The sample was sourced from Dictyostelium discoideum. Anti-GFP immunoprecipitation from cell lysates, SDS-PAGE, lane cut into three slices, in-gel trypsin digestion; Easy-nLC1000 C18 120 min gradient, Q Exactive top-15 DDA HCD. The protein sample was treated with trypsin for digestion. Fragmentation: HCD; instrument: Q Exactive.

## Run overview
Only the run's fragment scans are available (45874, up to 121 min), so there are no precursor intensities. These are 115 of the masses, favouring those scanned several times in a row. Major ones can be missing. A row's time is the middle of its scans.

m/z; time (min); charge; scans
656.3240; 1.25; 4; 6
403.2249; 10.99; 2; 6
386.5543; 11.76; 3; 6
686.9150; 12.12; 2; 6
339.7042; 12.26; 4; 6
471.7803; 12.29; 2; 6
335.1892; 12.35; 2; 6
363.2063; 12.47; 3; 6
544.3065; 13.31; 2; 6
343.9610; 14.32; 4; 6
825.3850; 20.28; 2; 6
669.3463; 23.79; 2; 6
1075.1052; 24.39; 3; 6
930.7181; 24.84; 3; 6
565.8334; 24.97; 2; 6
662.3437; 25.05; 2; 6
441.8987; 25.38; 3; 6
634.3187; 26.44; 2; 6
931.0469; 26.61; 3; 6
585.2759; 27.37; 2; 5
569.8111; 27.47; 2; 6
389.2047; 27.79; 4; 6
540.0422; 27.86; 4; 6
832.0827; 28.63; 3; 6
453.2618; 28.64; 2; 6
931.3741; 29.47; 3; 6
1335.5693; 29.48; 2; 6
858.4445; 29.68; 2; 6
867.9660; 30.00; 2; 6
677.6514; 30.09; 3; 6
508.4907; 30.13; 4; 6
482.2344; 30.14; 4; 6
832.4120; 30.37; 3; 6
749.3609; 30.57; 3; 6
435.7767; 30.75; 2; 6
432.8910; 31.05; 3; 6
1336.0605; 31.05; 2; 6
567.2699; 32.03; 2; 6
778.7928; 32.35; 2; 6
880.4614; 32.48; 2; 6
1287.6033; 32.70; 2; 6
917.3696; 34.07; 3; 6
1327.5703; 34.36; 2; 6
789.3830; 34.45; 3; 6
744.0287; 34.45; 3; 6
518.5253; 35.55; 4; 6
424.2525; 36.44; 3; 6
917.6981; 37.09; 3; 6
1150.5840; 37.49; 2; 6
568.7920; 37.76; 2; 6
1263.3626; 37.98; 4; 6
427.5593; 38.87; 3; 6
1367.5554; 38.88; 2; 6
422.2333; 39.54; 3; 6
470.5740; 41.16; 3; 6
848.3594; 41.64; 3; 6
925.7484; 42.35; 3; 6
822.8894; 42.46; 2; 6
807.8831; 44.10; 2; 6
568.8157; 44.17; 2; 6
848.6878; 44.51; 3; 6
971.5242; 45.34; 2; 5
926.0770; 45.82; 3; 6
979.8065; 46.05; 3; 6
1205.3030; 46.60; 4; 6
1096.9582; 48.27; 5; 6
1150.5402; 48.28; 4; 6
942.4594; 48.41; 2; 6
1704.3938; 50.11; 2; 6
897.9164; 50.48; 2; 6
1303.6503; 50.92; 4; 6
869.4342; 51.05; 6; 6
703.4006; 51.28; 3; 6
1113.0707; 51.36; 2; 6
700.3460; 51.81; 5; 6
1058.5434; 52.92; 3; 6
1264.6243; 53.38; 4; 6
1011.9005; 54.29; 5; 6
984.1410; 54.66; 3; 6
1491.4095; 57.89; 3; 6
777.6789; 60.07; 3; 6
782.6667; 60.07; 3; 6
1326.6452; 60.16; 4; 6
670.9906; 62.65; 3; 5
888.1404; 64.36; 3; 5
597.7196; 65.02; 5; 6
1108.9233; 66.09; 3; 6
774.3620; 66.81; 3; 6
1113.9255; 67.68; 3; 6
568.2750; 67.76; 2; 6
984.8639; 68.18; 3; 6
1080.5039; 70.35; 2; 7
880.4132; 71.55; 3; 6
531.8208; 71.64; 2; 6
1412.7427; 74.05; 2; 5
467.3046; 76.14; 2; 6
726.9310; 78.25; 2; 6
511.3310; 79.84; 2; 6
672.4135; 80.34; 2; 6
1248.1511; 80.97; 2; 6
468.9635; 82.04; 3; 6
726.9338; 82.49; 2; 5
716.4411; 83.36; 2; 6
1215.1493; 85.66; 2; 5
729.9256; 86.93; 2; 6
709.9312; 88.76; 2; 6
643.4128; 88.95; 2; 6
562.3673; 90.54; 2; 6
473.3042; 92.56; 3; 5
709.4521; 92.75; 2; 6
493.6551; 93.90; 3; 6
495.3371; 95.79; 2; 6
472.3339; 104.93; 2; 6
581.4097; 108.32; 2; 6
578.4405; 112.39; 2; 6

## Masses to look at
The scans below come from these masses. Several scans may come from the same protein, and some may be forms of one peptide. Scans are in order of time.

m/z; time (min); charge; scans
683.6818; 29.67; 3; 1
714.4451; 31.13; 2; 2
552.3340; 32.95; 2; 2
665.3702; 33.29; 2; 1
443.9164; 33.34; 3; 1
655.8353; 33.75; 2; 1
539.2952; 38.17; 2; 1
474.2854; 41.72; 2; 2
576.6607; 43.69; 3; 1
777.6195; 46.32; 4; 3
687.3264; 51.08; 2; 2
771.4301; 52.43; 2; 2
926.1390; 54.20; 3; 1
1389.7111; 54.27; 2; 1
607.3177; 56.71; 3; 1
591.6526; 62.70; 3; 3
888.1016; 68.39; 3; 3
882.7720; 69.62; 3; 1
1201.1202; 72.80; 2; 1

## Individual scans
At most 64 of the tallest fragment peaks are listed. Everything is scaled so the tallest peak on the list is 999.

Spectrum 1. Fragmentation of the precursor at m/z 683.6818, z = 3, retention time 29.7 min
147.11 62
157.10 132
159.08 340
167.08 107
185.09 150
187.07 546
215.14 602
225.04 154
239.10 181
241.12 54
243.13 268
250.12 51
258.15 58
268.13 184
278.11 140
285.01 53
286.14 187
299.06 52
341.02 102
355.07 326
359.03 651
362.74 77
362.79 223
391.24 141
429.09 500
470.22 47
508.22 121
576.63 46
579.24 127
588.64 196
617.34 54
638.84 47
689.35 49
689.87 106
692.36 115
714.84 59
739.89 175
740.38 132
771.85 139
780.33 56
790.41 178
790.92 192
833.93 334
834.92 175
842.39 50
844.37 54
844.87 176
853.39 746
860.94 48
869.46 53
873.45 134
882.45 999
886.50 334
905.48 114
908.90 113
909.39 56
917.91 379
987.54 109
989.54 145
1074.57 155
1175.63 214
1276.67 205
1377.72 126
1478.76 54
Peak assignments:
147.11 y1 +K
391.24 y3 +PF
886.50 y7
987.54 y8 +T
1074.57 y9 +S
1175.63 y10 +T
1276.67 y11 +T
638.84 y11++
1377.72 y12 +T
689.35 y12++
1478.76 y13 +T
739.89 y13++
790.41 y14++ +T
833.93 y15++ +S
882.45 y16++ +P
588.64 y16+++
187.07 b2 +DA
286.14 b3 +V
470.22 b5 +PS
869.46 y7-NH3
873.45 y16-H2O++
268.13 b3-H2O
159.08 a2
258.15 a3
790.92 y14++ isotope
What it could be:
- DAVPSTTTTTSTPNRQPFK | 99%

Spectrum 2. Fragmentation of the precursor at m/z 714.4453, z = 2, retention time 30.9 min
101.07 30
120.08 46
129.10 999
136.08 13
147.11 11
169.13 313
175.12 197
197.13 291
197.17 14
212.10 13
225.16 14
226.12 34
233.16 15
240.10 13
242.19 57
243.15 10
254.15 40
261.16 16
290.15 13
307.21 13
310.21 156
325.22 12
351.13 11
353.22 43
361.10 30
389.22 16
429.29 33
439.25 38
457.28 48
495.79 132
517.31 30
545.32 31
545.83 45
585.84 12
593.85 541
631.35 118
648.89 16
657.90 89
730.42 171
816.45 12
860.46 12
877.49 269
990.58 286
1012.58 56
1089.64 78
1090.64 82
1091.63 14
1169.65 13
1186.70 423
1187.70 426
Peak assignments:
175.12 y1 +R
290.15 y2 +D
389.22 y3 +V
517.31 y4 +K
631.35 y5 +N
730.42 y6 +V
877.49 y7 +F
439.25 y7++
990.58 y8 +L
495.79 y8++
1089.64 y9 +V
545.32 y9++
1186.70 y10 +P
593.85 y10++
657.90 y11++ +K
242.19 b2 +IK
860.46 y7-NH3
648.89 y11-H2O++
225.16 b2-NH3
169.13 internal-PV-CO
197.13 internal-PV
233.16 internal-LF-CO
243.15 internal-NK
261.16 internal-LF
310.21 internal-PVL
325.22 internal-KPV
457.28 internal-PVLF
120.08 F immonium
1090.64 y9 isotope
1187.70 y10 isotope
What it could be:
- IKPVLFVNKVDR | 99%

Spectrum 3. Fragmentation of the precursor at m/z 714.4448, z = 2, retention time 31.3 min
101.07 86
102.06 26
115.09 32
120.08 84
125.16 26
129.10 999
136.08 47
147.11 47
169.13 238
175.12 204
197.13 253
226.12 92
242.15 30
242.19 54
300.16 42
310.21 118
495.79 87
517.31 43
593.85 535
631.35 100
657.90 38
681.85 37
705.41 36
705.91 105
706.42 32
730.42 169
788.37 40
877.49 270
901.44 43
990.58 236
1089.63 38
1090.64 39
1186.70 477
Same precursor as scan 2 and at about the same time. The peaks in common include that scan's y6, y7, y8, y8++, y9, y10, y10++ and y11++.
Peak assignments:
175.12 y1 +R
517.31 y4 +KVD
631.35 y5 +N
730.42 y6 +V
877.49 y7 +F
990.58 y8 +L
495.79 y8++
1089.63 y9 +V
1186.70 y10 +P
593.85 y10++
657.90 y11++ +K
242.19 b2 +IK
169.13 internal-PV-CO
197.13 internal-PV
310.21 internal-PVL
120.08 F immonium
1090.64 y9 isotope
What it could be:
- IKPVLFVNKVDR | 99%

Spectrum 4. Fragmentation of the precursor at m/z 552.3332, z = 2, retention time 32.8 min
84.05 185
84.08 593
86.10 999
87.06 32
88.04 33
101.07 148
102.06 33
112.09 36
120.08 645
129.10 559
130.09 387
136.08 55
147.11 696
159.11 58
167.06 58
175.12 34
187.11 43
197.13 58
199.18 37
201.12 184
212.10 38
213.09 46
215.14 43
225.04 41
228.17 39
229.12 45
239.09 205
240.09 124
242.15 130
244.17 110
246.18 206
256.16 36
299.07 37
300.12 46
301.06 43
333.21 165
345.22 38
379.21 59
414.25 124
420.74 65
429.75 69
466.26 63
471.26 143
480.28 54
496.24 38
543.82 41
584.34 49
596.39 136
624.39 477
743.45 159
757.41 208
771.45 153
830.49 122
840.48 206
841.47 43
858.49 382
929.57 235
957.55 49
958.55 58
Peak assignments:
147.11 y1 +K
246.18 y2 +V
333.21 y3 +S
480.28 y4 +F
414.25 b4
256.16 b5++ +P
624.39 b6 +L
771.45 b7 +F
858.49 b8 +S
429.75 b8++
957.55 b9 +V
129.10 y1-H2O
130.09 y1-NH3
228.17 y2-H2O
840.48 b8-H2O
841.47 b8-NH3
420.74 b8-H2O++
596.39 a6
743.45 a7
830.49 a8
929.57 a9
543.82 parent-NH3++
159.11 internal-SV-CO
187.11 internal-SV
84.08 K-NH3 immonium
86.10 L/I immonium
112.09 R-NH3 immonium
120.08 F immonium
958.55 b9 isotope
What it could be:
- RIGSPLFSVK | 99%

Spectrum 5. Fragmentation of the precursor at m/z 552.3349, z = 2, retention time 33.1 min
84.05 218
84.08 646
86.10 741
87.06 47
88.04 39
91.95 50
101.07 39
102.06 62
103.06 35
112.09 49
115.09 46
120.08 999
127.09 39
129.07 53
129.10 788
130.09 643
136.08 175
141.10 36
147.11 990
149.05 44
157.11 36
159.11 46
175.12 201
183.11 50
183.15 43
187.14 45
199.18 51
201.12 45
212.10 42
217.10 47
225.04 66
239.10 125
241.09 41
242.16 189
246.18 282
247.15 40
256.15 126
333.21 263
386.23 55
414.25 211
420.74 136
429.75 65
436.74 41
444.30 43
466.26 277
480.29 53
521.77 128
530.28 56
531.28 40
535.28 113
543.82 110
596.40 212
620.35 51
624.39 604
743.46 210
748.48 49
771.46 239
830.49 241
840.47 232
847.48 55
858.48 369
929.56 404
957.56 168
Same precursor as scan 4 and at about the same time. The peaks in common include scan 4's b7, b8, b8++, b9, y1, y2, y3 and y4.
Peak assignments:
147.11 y1 +K
246.18 y2 +V
333.21 y3 +S
480.29 y4 +F
414.25 b4
256.15 b5++ +P
624.39 b6 +L
771.46 b7 +F
386.23 b7++
858.48 b8 +S
429.75 b8++
957.56 b9 +V
129.10 y1-H2O
130.09 y1-NH3
247.15 b5-H2O++
420.74 b8-H2O++
743.46 a7
929.56 a9
543.82 parent-NH3++
84.08 K-NH3 immonium
86.10 L/I immonium
112.09 R-NH3 immonium
120.08 F immonium
What it could be:
- RIGSPLFSVK | 99%

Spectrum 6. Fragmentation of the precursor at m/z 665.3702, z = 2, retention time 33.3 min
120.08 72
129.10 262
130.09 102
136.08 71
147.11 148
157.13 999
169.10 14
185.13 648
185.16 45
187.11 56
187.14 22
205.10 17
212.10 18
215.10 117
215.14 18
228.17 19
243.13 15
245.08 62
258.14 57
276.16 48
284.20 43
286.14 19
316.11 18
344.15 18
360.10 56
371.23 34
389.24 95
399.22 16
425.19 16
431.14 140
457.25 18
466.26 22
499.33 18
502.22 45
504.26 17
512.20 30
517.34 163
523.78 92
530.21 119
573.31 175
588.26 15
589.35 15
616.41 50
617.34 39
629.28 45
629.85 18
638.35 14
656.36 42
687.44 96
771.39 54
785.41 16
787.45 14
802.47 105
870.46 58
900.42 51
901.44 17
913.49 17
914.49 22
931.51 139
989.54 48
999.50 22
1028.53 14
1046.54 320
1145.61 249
Peak assignments:
147.11 y1 +K
276.16 y2 +E
389.24 y3 +L
517.34 y4 +K
616.41 y5 +V
687.44 y6 +A
802.47 y7 +D
931.51 y8 +E
466.26 y8++
1046.54 y9 +D
523.78 y9++
1145.61 y10 +V
573.31 y10++
629.85 y11++ +I
185.13 b2 +AI
284.20 b3 +V
399.22 b4 +D
129.10 y1-H2O
130.09 y1-NH3
258.14 y2-H2O
371.23 y3-H2O
499.33 y4-H2O
913.49 y8-H2O
914.49 y8-NH3
457.25 y8-H2O++
1028.53 y9-H2O
157.13 a2
187.11 internal-VD-CO
215.10 internal-VD
215.14 internal-LE-CO
228.17 internal-VK
243.13 internal-LE
245.08 internal-DE
286.14 internal-DAV
316.11 internal-EDA
344.15 internal-VDE
360.10 internal-DED
431.14 internal-DEDA
What it could be:
- AIVDEDAVKLEK | 99%

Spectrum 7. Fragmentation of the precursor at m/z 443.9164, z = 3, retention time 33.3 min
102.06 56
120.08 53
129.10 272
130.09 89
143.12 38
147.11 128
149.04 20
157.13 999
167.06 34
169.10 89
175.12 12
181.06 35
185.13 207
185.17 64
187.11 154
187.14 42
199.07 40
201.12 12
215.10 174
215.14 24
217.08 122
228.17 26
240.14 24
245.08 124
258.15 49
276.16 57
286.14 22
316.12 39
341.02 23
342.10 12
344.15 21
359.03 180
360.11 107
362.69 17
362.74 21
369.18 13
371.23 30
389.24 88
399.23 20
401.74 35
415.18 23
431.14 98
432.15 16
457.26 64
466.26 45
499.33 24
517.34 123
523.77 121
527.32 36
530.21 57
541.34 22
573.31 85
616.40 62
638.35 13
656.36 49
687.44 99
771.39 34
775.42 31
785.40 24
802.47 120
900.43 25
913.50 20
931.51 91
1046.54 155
Same neutral mass as scan 6, in a different charge state and at about the same time. Shared peaks include that scan's y5, y6, y7, y8, y8++, y9, y9++ and y10++.
Peak assignments:
147.11 y1 +K
276.16 y2 +E
389.24 y3 +L
517.34 y4 +K
616.40 y5 +V
687.44 y6 +A
802.47 y7 +D
401.74 y7++
931.51 y8 +E
466.26 y8++
1046.54 y9 +D
523.77 y9++
573.31 y10++ +V
185.13 b2 +AI
399.23 b4 +VD
129.10 y1-H2O
130.09 y1-NH3
258.15 y2-H2O
371.23 y3-H2O
499.33 y4-H2O
913.50 y8-H2O
457.26 y8-H2O++
157.13 a2
187.11 internal-VD-CO
215.10 internal-VD
217.08 internal-DE-CO
228.17 internal-VK
245.08 internal-DE
286.14 internal-DAV
316.12 internal-EDA
342.10 internal-DED-H2O
344.15 internal-VDE
360.11 internal-DED
415.18 internal-EDAV
431.14 internal-DEDA
102.06 E immonium
What it could be:
- AIVDEDAVKLEK | 99%

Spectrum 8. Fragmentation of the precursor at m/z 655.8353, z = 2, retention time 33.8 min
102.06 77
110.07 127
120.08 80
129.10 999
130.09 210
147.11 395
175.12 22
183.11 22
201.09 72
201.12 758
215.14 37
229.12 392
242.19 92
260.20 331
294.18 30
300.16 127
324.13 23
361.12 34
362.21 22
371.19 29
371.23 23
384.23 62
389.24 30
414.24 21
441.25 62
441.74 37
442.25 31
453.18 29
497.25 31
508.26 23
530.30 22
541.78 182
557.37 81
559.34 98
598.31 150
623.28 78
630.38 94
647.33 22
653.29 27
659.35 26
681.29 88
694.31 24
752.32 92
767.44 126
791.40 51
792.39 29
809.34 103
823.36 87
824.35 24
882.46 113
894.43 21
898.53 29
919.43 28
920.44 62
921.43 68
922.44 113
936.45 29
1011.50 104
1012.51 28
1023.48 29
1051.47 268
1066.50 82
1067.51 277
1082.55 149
Peak assignments:
147.11 y1 +K
260.20 y2 +I
389.24 y3 +E
559.34 y5 +GI
630.38 y6 +A
767.44 y7 +H
384.23 y7++
882.46 y8 +D
441.74 y8++
1082.55 y10 +AE
541.78 y10++
229.12 b2 +DL
300.16 b3 +A
681.29 b6 +EDH
752.32 b7 +A
809.34 b8 +G
922.44 b9 +I
1051.47 b10 +E
129.10 y1-H2O
130.09 y1-NH3
371.23 y3-H2O
497.25 y9-H2O++
201.12 a2
653.29 a6
894.43 a9
1023.48 a10
647.33 parent-NH3++
201.09 internal-AE
324.13 internal-DHA
453.18 internal-AEDH
102.06 E immonium
110.07 H immonium
What it could be:
- DLAEDHAGIEIK | 99%
Likely also present: IKFEMEQNLR, 2+, precursor 654.35. Ions: y1 175.12, b2 242.19, y4 530.30, y5 659.35, y7 919.43, y8 1066.50

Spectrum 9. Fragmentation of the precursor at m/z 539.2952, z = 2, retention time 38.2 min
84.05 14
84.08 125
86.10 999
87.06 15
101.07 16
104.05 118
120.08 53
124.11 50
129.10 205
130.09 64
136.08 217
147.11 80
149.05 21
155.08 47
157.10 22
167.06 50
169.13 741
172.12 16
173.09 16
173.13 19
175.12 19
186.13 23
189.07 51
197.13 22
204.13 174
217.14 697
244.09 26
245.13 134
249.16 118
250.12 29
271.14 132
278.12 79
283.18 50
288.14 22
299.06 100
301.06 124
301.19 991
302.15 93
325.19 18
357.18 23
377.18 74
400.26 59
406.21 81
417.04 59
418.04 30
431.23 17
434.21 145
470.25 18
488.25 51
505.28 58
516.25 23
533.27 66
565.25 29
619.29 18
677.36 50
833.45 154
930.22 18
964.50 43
Peak assignments:
147.11 y1 +K
204.13 y2 +G
301.19 y3 +P
400.26 y4 +V
677.36 y6 +NY
833.45 y8 +GV
964.50 y9 +M
245.13 b2 +IM
302.15 b3 +G
129.10 y1-H2O
130.09 y1-NH3
186.13 y2-H2O
283.18 y3-H2O
217.14 a2
155.08 internal-PG
157.10 internal-GV
169.13 internal-VP-CO
189.07 internal-MG
197.13 internal-VP
250.12 internal-NY-CO
271.14 internal-GVN
278.12 internal-NY
288.14 internal-MGV
377.18 internal-VNY
434.21 internal-GVNY
84.08 K-NH3 immonium
86.10 L/I immonium
87.06 N immonium
104.05 M immonium
136.08 Y immonium
What it could be:
- IMGVNYVPGK | 99%

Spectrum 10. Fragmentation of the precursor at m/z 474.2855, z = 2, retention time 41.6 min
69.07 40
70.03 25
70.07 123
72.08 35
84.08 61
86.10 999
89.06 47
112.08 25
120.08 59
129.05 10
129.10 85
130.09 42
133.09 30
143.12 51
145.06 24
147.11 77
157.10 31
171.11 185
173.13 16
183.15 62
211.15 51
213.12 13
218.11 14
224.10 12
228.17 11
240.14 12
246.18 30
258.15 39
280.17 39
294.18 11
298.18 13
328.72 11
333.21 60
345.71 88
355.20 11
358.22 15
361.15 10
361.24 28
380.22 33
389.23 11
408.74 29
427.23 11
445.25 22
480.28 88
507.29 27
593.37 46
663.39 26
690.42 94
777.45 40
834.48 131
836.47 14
Compared with scan 4, the neutral mass is about 156.10 Da lighter. The peaks in common include scan 4's y1, y2, y3 and y4. Shifted by that mass: scan 4's b4 to 258.15 (b3 here).
Peak assignments:
147.11 y1 +K
246.18 y2 +V
333.21 y3 +S
480.28 y4 +F
593.37 y5 +L
690.42 y6 +P
345.71 y6++
777.45 y7 +S
389.23 y7++
834.48 y8 +G
171.11 b2 +IG
258.15 b3 +S
355.20 b4 +P
129.10 y1-H2O
130.09 y1-NH3
228.17 y2-H2O
380.22 y7-H2O++
408.74 y8-H2O++
240.14 b3-H2O
143.12 a2
145.06 internal-GS
183.15 internal-PL-CO
211.15 internal-PL
280.17 internal-SPL-H2O
298.18 internal-SPL
358.22 internal-PLF
70.07 P immonium
72.08 V immonium
84.08 K-NH3 immonium
86.10 L/I immonium
120.08 F immonium
What it could be:
- IGSPLFSVK | 99%

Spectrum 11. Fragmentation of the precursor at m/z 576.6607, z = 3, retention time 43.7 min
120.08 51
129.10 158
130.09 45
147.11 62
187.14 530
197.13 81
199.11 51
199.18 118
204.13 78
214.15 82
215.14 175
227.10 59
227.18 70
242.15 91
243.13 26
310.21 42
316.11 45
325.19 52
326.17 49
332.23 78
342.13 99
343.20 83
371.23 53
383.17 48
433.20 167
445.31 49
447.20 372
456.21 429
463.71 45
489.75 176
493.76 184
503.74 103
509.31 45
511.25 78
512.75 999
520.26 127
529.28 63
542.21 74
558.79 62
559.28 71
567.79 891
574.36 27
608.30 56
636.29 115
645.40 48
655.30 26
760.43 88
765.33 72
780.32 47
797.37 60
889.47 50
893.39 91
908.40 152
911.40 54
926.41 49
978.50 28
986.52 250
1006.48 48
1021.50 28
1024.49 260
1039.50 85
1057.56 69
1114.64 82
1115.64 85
Peak assignments:
147.11 y1 +K
204.13 y2 +G
332.23 y3 +K
445.31 y4 +I
574.36 y5 +E
645.40 y6 +A
760.43 y7 +D
889.47 y8 +E
986.52 y9 +P
493.76 y9++
1057.56 y10 +A
529.28 y10++
215.14 b2 +TL
343.20 b3 +Q
129.10 y1-H2O
130.09 y1-NH3
197.13 b2-H2O
325.19 b3-H2O
326.17 b3-NH3
187.14 a2
316.11 internal-EDA
342.13 internal-PED
371.23 internal-EIK
542.21 internal-PEDAE
655.30 internal-PEDAEI
What it could be:
- TLQITLAPEDAEIKGK as its M+1 isotope | 99%

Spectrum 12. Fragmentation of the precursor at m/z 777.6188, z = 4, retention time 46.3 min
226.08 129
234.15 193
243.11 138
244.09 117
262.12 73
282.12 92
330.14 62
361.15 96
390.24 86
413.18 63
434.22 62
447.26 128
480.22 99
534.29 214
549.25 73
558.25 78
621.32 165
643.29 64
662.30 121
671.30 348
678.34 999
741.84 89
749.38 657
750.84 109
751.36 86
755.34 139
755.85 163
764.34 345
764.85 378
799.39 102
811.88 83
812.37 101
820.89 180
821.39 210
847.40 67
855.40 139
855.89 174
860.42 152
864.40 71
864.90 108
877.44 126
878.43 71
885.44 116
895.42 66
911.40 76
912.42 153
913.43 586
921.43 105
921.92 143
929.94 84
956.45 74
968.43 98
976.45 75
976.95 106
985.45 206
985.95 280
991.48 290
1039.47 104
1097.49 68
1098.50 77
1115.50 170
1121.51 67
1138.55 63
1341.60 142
Peak assignments: none
What it could be: no reliable match

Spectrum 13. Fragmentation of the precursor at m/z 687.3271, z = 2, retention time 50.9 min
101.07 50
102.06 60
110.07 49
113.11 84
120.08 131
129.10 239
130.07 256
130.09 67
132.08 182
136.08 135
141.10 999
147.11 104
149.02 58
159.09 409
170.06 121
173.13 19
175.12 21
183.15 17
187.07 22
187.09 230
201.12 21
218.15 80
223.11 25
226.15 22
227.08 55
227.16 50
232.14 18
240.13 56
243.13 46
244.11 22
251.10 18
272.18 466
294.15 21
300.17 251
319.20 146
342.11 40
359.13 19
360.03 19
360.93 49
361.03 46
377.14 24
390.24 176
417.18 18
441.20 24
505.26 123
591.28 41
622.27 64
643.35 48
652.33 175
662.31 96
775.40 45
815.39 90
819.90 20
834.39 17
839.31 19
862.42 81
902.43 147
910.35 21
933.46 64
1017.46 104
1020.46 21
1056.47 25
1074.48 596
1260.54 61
Peak assignments:
147.11 y1 +K
218.15 y2 +A
319.20 y3 +T
390.24 y4 +A
505.26 y5 +D
652.33 y6 +F
815.39 y7 +Y
902.43 y8 +S
1017.46 y9 +D
1074.48 y10 +G
300.17 b2 +LW
129.10 y1-H2O
130.09 y1-NH3
201.12 y2-NH3
1056.47 y10-H2O
622.27 y11-NH3++
272.18 a2
187.07 internal-DA
223.11 internal-SY-CO
244.11 internal-WG
251.10 internal-SY
359.13 internal-WGD
120.08 F immonium
136.08 Y immonium
159.09 W immonium
What it could be:
- LWGDSYFDATAK | 99%

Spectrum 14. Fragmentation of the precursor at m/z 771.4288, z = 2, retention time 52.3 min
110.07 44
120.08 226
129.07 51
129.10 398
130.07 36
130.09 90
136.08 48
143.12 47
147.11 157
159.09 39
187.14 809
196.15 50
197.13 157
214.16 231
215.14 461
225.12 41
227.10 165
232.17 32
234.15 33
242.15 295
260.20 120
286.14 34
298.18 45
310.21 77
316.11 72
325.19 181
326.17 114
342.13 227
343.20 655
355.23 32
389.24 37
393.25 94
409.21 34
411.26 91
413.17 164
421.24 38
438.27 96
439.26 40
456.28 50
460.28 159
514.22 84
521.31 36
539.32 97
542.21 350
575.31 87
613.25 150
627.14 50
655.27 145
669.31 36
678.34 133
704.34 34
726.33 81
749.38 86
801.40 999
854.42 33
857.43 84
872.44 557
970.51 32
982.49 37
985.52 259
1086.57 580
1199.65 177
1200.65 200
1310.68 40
Peak assignments:
147.11 y1 +K
260.20 y2 +I
389.24 y3 +E
460.28 y4 +A
575.31 y5 +D
704.34 y6 +E
801.40 y7 +P
872.44 y8 +A
985.52 y9 +L
1086.57 y10 +T
1199.65 y11 +I
215.14 b2 +TL
343.20 b3 +Q
456.28 b4 +I
129.10 y1-H2O
130.09 y1-NH3
1310.68 y12-NH3
197.13 b2-H2O
325.19 b3-H2O
326.17 b3-NH3
438.27 b4-H2O
439.26 b4-NH3
539.32 b5-H2O
187.14 a2
214.16 internal-LQ-CO
227.10 internal-PE
242.15 internal-LQ
342.13 internal-PED
355.23 internal-LQI
413.17 internal-APED
542.21 internal-PEDAE
1200.65 y11 isotope
What it could be:
- TLQITLAPEDAEIK | 99%

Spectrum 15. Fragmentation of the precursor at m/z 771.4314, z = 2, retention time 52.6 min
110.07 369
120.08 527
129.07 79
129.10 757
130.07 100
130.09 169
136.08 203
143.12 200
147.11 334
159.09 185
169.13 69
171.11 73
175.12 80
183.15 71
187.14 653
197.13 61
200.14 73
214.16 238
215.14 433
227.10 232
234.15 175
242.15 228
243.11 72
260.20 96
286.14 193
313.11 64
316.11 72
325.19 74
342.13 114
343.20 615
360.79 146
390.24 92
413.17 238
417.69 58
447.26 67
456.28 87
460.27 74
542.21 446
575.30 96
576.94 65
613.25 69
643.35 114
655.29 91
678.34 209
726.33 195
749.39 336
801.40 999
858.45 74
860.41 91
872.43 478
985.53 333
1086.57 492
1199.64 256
Same precursor as scan 14 and at about the same time. Shared peaks include scan 14's y1, y2, y4, y5, y7, y8, y9 and y10.
Peak assignments:
147.11 y1 +K
260.20 y2 +I
460.27 y4 +AE
575.30 y5 +D
801.40 y7 +PE
872.43 y8 +A
985.53 y9 +L
1086.57 y10 +T
215.14 b2 +TL
343.20 b3 +Q
456.28 b4 +I
129.10 y1-H2O
130.09 y1-NH3
197.13 b2-H2O
325.19 b3-H2O
187.14 a2
214.16 internal-LQ-CO
227.10 internal-PE
242.15 internal-LQ
316.11 internal-EDA
342.13 internal-PED
542.21 internal-PEDAE
What it could be:
- TLQITLAPEDAEIK | 99%

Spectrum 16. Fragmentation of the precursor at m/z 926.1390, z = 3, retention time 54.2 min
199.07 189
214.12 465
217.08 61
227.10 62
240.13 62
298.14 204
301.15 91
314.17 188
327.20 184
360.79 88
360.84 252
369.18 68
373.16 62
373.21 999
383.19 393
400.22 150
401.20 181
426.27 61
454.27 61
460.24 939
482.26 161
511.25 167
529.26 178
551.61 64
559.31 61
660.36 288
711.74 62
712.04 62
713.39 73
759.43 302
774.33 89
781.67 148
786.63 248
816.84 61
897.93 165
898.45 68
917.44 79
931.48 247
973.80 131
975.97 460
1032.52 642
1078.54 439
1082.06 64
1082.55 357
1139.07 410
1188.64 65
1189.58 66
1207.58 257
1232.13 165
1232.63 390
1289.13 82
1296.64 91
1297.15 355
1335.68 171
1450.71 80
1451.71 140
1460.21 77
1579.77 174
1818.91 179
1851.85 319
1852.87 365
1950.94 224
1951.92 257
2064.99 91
Peak assignments:
373.21 y3 +PEK
460.24 y4 +S
559.31 y5 +V
660.36 y6 +T
759.43 y7 +V
931.48 y9 +GD
1078.54 y10 +F
1207.58 y11 +E
1335.68 y12 +K
1450.71 y13 +D
1579.77 y14 +E
897.93 y16++ +NT
1851.85 y17 +G
1950.94 y18 +V
975.97 y18++
1032.52 y19++ +I
1082.06 y20++ +V
1139.07 y21++ +N
1232.13 y23++ +SV
1296.64 y24++ +E
314.17 b3 +AIE
401.20 b4 +S
713.39 b7 +VNV
1189.58 y11-H2O
917.44 y17-H2O++
383.19 b4-H2O
482.26 b5-H2O
199.07 internal-ES-H2O
214.12 internal-VN
217.08 internal-ES
227.10 internal-PE
301.15 internal-SVN
327.20 internal-NVI
400.22 internal-SVNV
426.27 internal-VNVI
1232.63 y23++ isotope
1451.71 y13 isotope
What it could be:
- AIESVNVIVGNTEDKEFGDVTVSPEK | 99%

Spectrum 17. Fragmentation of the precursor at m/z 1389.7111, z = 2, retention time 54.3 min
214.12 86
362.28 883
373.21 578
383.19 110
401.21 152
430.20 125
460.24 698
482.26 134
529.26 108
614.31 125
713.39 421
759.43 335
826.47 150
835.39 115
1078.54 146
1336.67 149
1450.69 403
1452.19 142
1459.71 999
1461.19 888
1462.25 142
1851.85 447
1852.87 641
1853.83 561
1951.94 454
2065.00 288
Peak assignments:
373.21 y3 +PEK
460.24 y4 +S
759.43 y7 +VTV
1078.54 y10 +FGD
1450.69 y13 +DKE
1851.85 y17
401.21 b4
614.31 b6 +VN
713.39 b7 +V
826.47 b8 +I
383.19 b4-H2O
482.26 b5-H2O
430.20 internal-ESVN
1852.87 y17 isotope
What it could be:
- AIESVNVIVGNTEDKEFGDVTVSPEK as its M+2 isotope | 50%
- AIESVNVIVGN(+0.98)TEDKEFGDVTVSPEK as its M+1 isotope | 35%
Either deamidation, or the instrument picked a heavier isotope.

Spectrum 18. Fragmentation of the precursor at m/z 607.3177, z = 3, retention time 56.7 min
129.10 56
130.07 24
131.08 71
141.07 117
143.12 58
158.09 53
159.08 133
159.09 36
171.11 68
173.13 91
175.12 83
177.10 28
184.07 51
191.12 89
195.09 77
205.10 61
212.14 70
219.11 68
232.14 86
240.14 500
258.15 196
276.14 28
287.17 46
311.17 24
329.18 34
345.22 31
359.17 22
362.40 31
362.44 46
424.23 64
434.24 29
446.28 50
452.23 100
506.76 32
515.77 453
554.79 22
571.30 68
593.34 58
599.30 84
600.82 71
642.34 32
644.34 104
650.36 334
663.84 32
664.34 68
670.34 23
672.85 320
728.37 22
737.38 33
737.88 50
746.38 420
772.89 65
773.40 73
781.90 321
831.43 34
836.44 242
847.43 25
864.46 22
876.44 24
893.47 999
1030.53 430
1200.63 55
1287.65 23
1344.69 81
Peak assignments:
175.12 y1 +R
232.14 y2 +G
345.22 y3 +L
446.28 y4 +T
593.34 y5 +F
650.36 y6 +G
836.44 y7 +W
893.47 y8 +G
1030.53 y9 +H
515.77 y9++
1200.63 y11 +GL
600.82 y11++
644.34 y12++ +S
1344.69 y13 +G
672.85 y13++
746.38 y14++ +F
781.90 y15++ +A
831.43 y16++ +V
159.08 b2 +GT
258.15 b3 +V
329.18 b4 +A
158.09 y1-NH3
876.44 y8-NH3
506.76 y9-H2O++
663.84 y13-H2O++
664.34 y13-NH3++
737.38 y14-H2O++
772.89 y15-H2O++
141.07 b2-H2O
240.14 b3-H2O
311.17 b4-H2O
131.08 a2
143.12 internal-VA-CO
171.11 internal-VA
177.10 internal-FG-CO
191.12 internal-AF-CO
195.09 internal-HG
205.10 internal-FG
219.11 internal-AF
276.14 internal-AFG
159.09 W immonium
737.88 y14-H2O++ isotope
773.40 y15-H2O++ isotope
What it could be:
- GTVAFGSGLHGWGFTLGR | 99%

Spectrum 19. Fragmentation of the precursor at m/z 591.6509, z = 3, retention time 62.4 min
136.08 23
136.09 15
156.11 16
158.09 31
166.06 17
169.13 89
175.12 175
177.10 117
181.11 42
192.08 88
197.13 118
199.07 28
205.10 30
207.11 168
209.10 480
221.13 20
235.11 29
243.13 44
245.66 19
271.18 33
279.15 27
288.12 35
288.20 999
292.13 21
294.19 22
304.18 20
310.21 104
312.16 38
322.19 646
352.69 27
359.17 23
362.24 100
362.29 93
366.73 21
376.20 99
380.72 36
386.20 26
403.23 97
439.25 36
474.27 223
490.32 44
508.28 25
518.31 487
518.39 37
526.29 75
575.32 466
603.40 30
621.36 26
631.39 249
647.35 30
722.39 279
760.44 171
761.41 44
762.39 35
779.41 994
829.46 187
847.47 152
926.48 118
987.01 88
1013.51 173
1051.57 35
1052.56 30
Peak assignments:
175.12 y1 +R
288.20 y2 +L
403.23 y3 +D
474.27 y4 +A
575.32 y5 +T
722.39 y6 +F
779.41 y7 +G
926.48 y8 +F
1013.51 y9 +S
209.10 b2 +AH
322.19 b3 +L
518.31 b5 +PV
631.39 b6 +L
760.44 b7 +E
380.72 b7++
847.47 b8 +S
1051.57 b10 +FG
526.29 b10++
158.09 y1-NH3
271.18 y2-NH3
386.20 y3-NH3
352.69 y6-H2O++
761.41 y7-H2O
304.18 b3-H2O
829.46 b8-H2O
181.11 a2
294.19 a3
490.32 a5
603.40 a6
169.13 internal-PV-CO
177.10 internal-FG-CO
197.13 internal-PV
205.10 internal-FG
207.11 internal-SF-CO
235.11 internal-SF
243.13 internal-LE
288.12 internal-TAD
292.13 internal-SFG
310.21 internal-LPV
439.25 internal-PVLE
What it could be:
- AHLPVLESFGFTADLR | 99%

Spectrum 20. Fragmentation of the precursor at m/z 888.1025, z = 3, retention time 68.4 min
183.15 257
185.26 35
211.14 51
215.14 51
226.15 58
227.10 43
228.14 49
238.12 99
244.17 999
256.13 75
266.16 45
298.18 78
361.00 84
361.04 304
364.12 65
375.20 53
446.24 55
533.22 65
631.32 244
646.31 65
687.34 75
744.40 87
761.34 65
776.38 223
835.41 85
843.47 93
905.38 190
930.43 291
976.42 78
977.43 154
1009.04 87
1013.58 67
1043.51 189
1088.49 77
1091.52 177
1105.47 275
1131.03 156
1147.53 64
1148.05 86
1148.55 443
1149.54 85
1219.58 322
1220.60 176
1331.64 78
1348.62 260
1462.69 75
Peak assignments:
244.17 y2 +PK
776.38 y7
1091.52 y10 +SDI
1148.55 y11 +G
1219.58 y12 +A
1348.62 y13 +E
1147.53 y21++
835.41 y23+++ +PI
256.13 b3 +ASP
1088.49 b10
226.15 y2-H2O
238.12 b3-H2O
228.14 a3
1331.64 parent++
183.15 internal-PI-CO
211.14 internal-PI
298.18 internal-SPI
364.12 internal-SM(+15.99)E
687.34 internal-PISM(+15.99)EL
What it could be:
- ASPISM(+15.99)ELQDLIEAGSDISSKDDPK | 90%

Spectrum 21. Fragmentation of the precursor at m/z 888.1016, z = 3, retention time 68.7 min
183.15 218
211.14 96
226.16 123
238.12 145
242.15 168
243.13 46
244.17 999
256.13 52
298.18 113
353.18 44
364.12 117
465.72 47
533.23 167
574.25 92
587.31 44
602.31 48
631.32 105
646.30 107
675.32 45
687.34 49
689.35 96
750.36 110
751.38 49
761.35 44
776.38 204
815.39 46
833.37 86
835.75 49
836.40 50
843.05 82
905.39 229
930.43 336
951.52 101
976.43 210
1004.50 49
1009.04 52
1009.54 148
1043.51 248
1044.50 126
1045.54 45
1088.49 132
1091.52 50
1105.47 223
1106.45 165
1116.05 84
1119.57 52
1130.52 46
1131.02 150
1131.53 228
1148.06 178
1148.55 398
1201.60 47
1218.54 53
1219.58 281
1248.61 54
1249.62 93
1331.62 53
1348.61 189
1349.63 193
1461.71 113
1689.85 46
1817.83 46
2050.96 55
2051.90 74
Same precursor as scan 20 and at about the same time. The peaks in common include scan 20's b3, b10, y2, y7, y10, y11, y12 and y13.
Peak assignments:
244.17 y2 +PK
602.31 y5 +KDD
689.35 y6 +S
776.38 y7 +S
1004.50 y9 +DI
1091.52 y10 +S
1148.55 y11 +G
1219.58 y12 +A
1348.61 y13 +E
1461.71 y14 +I
1689.85 y16 +DL
256.13 b3 +ASP
1088.49 b10
226.16 y2-H2O
1130.52 y11-H2O
1131.53 y11-NH3
1331.62 y13-NH3
836.40 y16-H2O++
238.12 b3-H2O
298.18 internal-SPI
364.12 internal-SM(+15.99)E
574.25 internal-PISM(+15.99)E
687.34 internal-PISM(+15.99)EL
What it could be:
- ASPISM(+15.99)ELQDLIEAGSDISSKDDPK | 99%

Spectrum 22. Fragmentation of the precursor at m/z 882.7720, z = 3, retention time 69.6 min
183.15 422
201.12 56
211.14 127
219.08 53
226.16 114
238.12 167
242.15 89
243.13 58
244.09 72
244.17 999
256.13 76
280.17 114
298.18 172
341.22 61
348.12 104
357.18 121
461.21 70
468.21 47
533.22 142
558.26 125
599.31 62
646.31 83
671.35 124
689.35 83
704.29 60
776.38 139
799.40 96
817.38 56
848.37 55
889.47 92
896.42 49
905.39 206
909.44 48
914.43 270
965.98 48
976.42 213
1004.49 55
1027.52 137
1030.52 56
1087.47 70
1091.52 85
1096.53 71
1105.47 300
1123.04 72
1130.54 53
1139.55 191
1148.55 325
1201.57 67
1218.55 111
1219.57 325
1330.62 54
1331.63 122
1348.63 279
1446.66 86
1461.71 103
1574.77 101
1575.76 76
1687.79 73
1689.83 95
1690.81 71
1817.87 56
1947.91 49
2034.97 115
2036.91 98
Relative to scan 21, the neutral mass is about 15.99 Da lighter. Recurring here: that scan's y7, y9, y10, y11, y12, y13, y14 and y16.
Peak assignments:
244.17 y2 +PK
689.35 y6
776.38 y7 +S
889.47 y8 +I
1004.49 y9 +D
1091.52 y10 +S
1148.55 y11 +G
1219.57 y12 +A
1348.63 y13 +E
1461.71 y14 +I
1574.77 y15 +L
1689.83 y16 +D
1817.87 y17 +Q
909.44 y17++
965.98 y18++ +L
1030.52 y19++ +E
1139.55 y21++ +SM
256.13 b3 +ASP
226.16 y2-H2O
671.35 y6-H2O
1130.54 y11-H2O
1201.57 y12-H2O
1330.62 y13-H2O
238.12 b3-H2O
183.15 internal-PI-CO
201.12 internal-IS
211.14 internal-PI
219.08 internal-SM
242.15 internal-LQ
243.13 internal-EL
244.09 internal-QD
280.17 internal-SPI-H2O
298.18 internal-SPI
348.12 internal-SME
357.18 internal-LQD
461.21 internal-ISME
558.26 internal-PISME
What it could be:
- ASPISMELQDLIEAGSDISSKDDPK | 99%

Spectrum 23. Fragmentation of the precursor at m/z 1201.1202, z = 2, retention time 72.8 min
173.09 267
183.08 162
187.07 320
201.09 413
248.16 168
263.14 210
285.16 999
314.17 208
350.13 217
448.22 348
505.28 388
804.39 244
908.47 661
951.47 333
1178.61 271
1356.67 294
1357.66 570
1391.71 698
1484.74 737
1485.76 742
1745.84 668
Peak assignments:
248.16 y2 +TK
505.28 y4 +WA
908.47 y8
1356.67 y12
1484.74 y13 +K
285.16 b3 +GVQ
448.22 b4 +Y
804.39 b7 +LNE
173.09 internal-AT
350.13 internal-DSF
1485.76 y13 isotope
What it could be:
- GVQYLNEIKDSFVGAFQWATK | 90%

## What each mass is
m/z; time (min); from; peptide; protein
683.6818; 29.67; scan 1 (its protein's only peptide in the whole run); DAVPSTTTTTSTPNRQPFK; RNA polymerase II degradation factor 1 (Q55BS4) (rests on one peptide)
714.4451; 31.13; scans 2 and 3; IKPVLFVNKVDR; efbA
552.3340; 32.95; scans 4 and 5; RIGSPLFSVK; efbA
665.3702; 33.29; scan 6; AIVDEDAVKLEK; efbA
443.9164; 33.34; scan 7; AIVDEDAVKLEK; efbA
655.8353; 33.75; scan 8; DLAEDHAGIEIK; efbA
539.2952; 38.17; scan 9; IMGVNYVPGK; efbA
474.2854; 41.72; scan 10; IGSPLFSVK; efbA
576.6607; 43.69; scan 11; TLQITLAPEDAEIKGK as its M+1 isotope; efbA
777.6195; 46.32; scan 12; no label; -
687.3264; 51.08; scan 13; LWGDSYFDATAK; efbA
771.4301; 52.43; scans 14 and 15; TLQITLAPEDAEIK; efbA
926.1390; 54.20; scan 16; AIESVNVIVGNTEDKEFGDVTVSPEK; efbA
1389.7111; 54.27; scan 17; AIESVNVIVGNTEDKEFGDVTVSPEK as its M+2 isotope (uncertain); efbA
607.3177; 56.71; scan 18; GTVAFGSGLHGWGFTLGR; efbA
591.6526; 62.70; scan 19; AHLPVLESFGFTADLR; efbA
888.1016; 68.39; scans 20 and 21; ASPISM(+15.99)ELQDLIEAGSDISSKDDPK; efbA
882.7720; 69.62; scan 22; ASPISMELQDLIEAGSDISSKDDPK; efbA
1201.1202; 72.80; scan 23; GVQYLNEIKDSFVGAFQWATK; efbA

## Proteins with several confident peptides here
- Scans 2, 3, 4, 5, 6, 7, 8, 9, 10, 11, 13, 14, 15, 16, 17, 18, 19, 20, 21, 22 and 23: 14 peptides of Elongation factor 2 (efbA, P15112). These scans cover residues 149-160, 179-222, 242-253, 285-296, 300-315, 411-420, 542-553, 588-612, 651-671 and 759-784 of its 839 residues.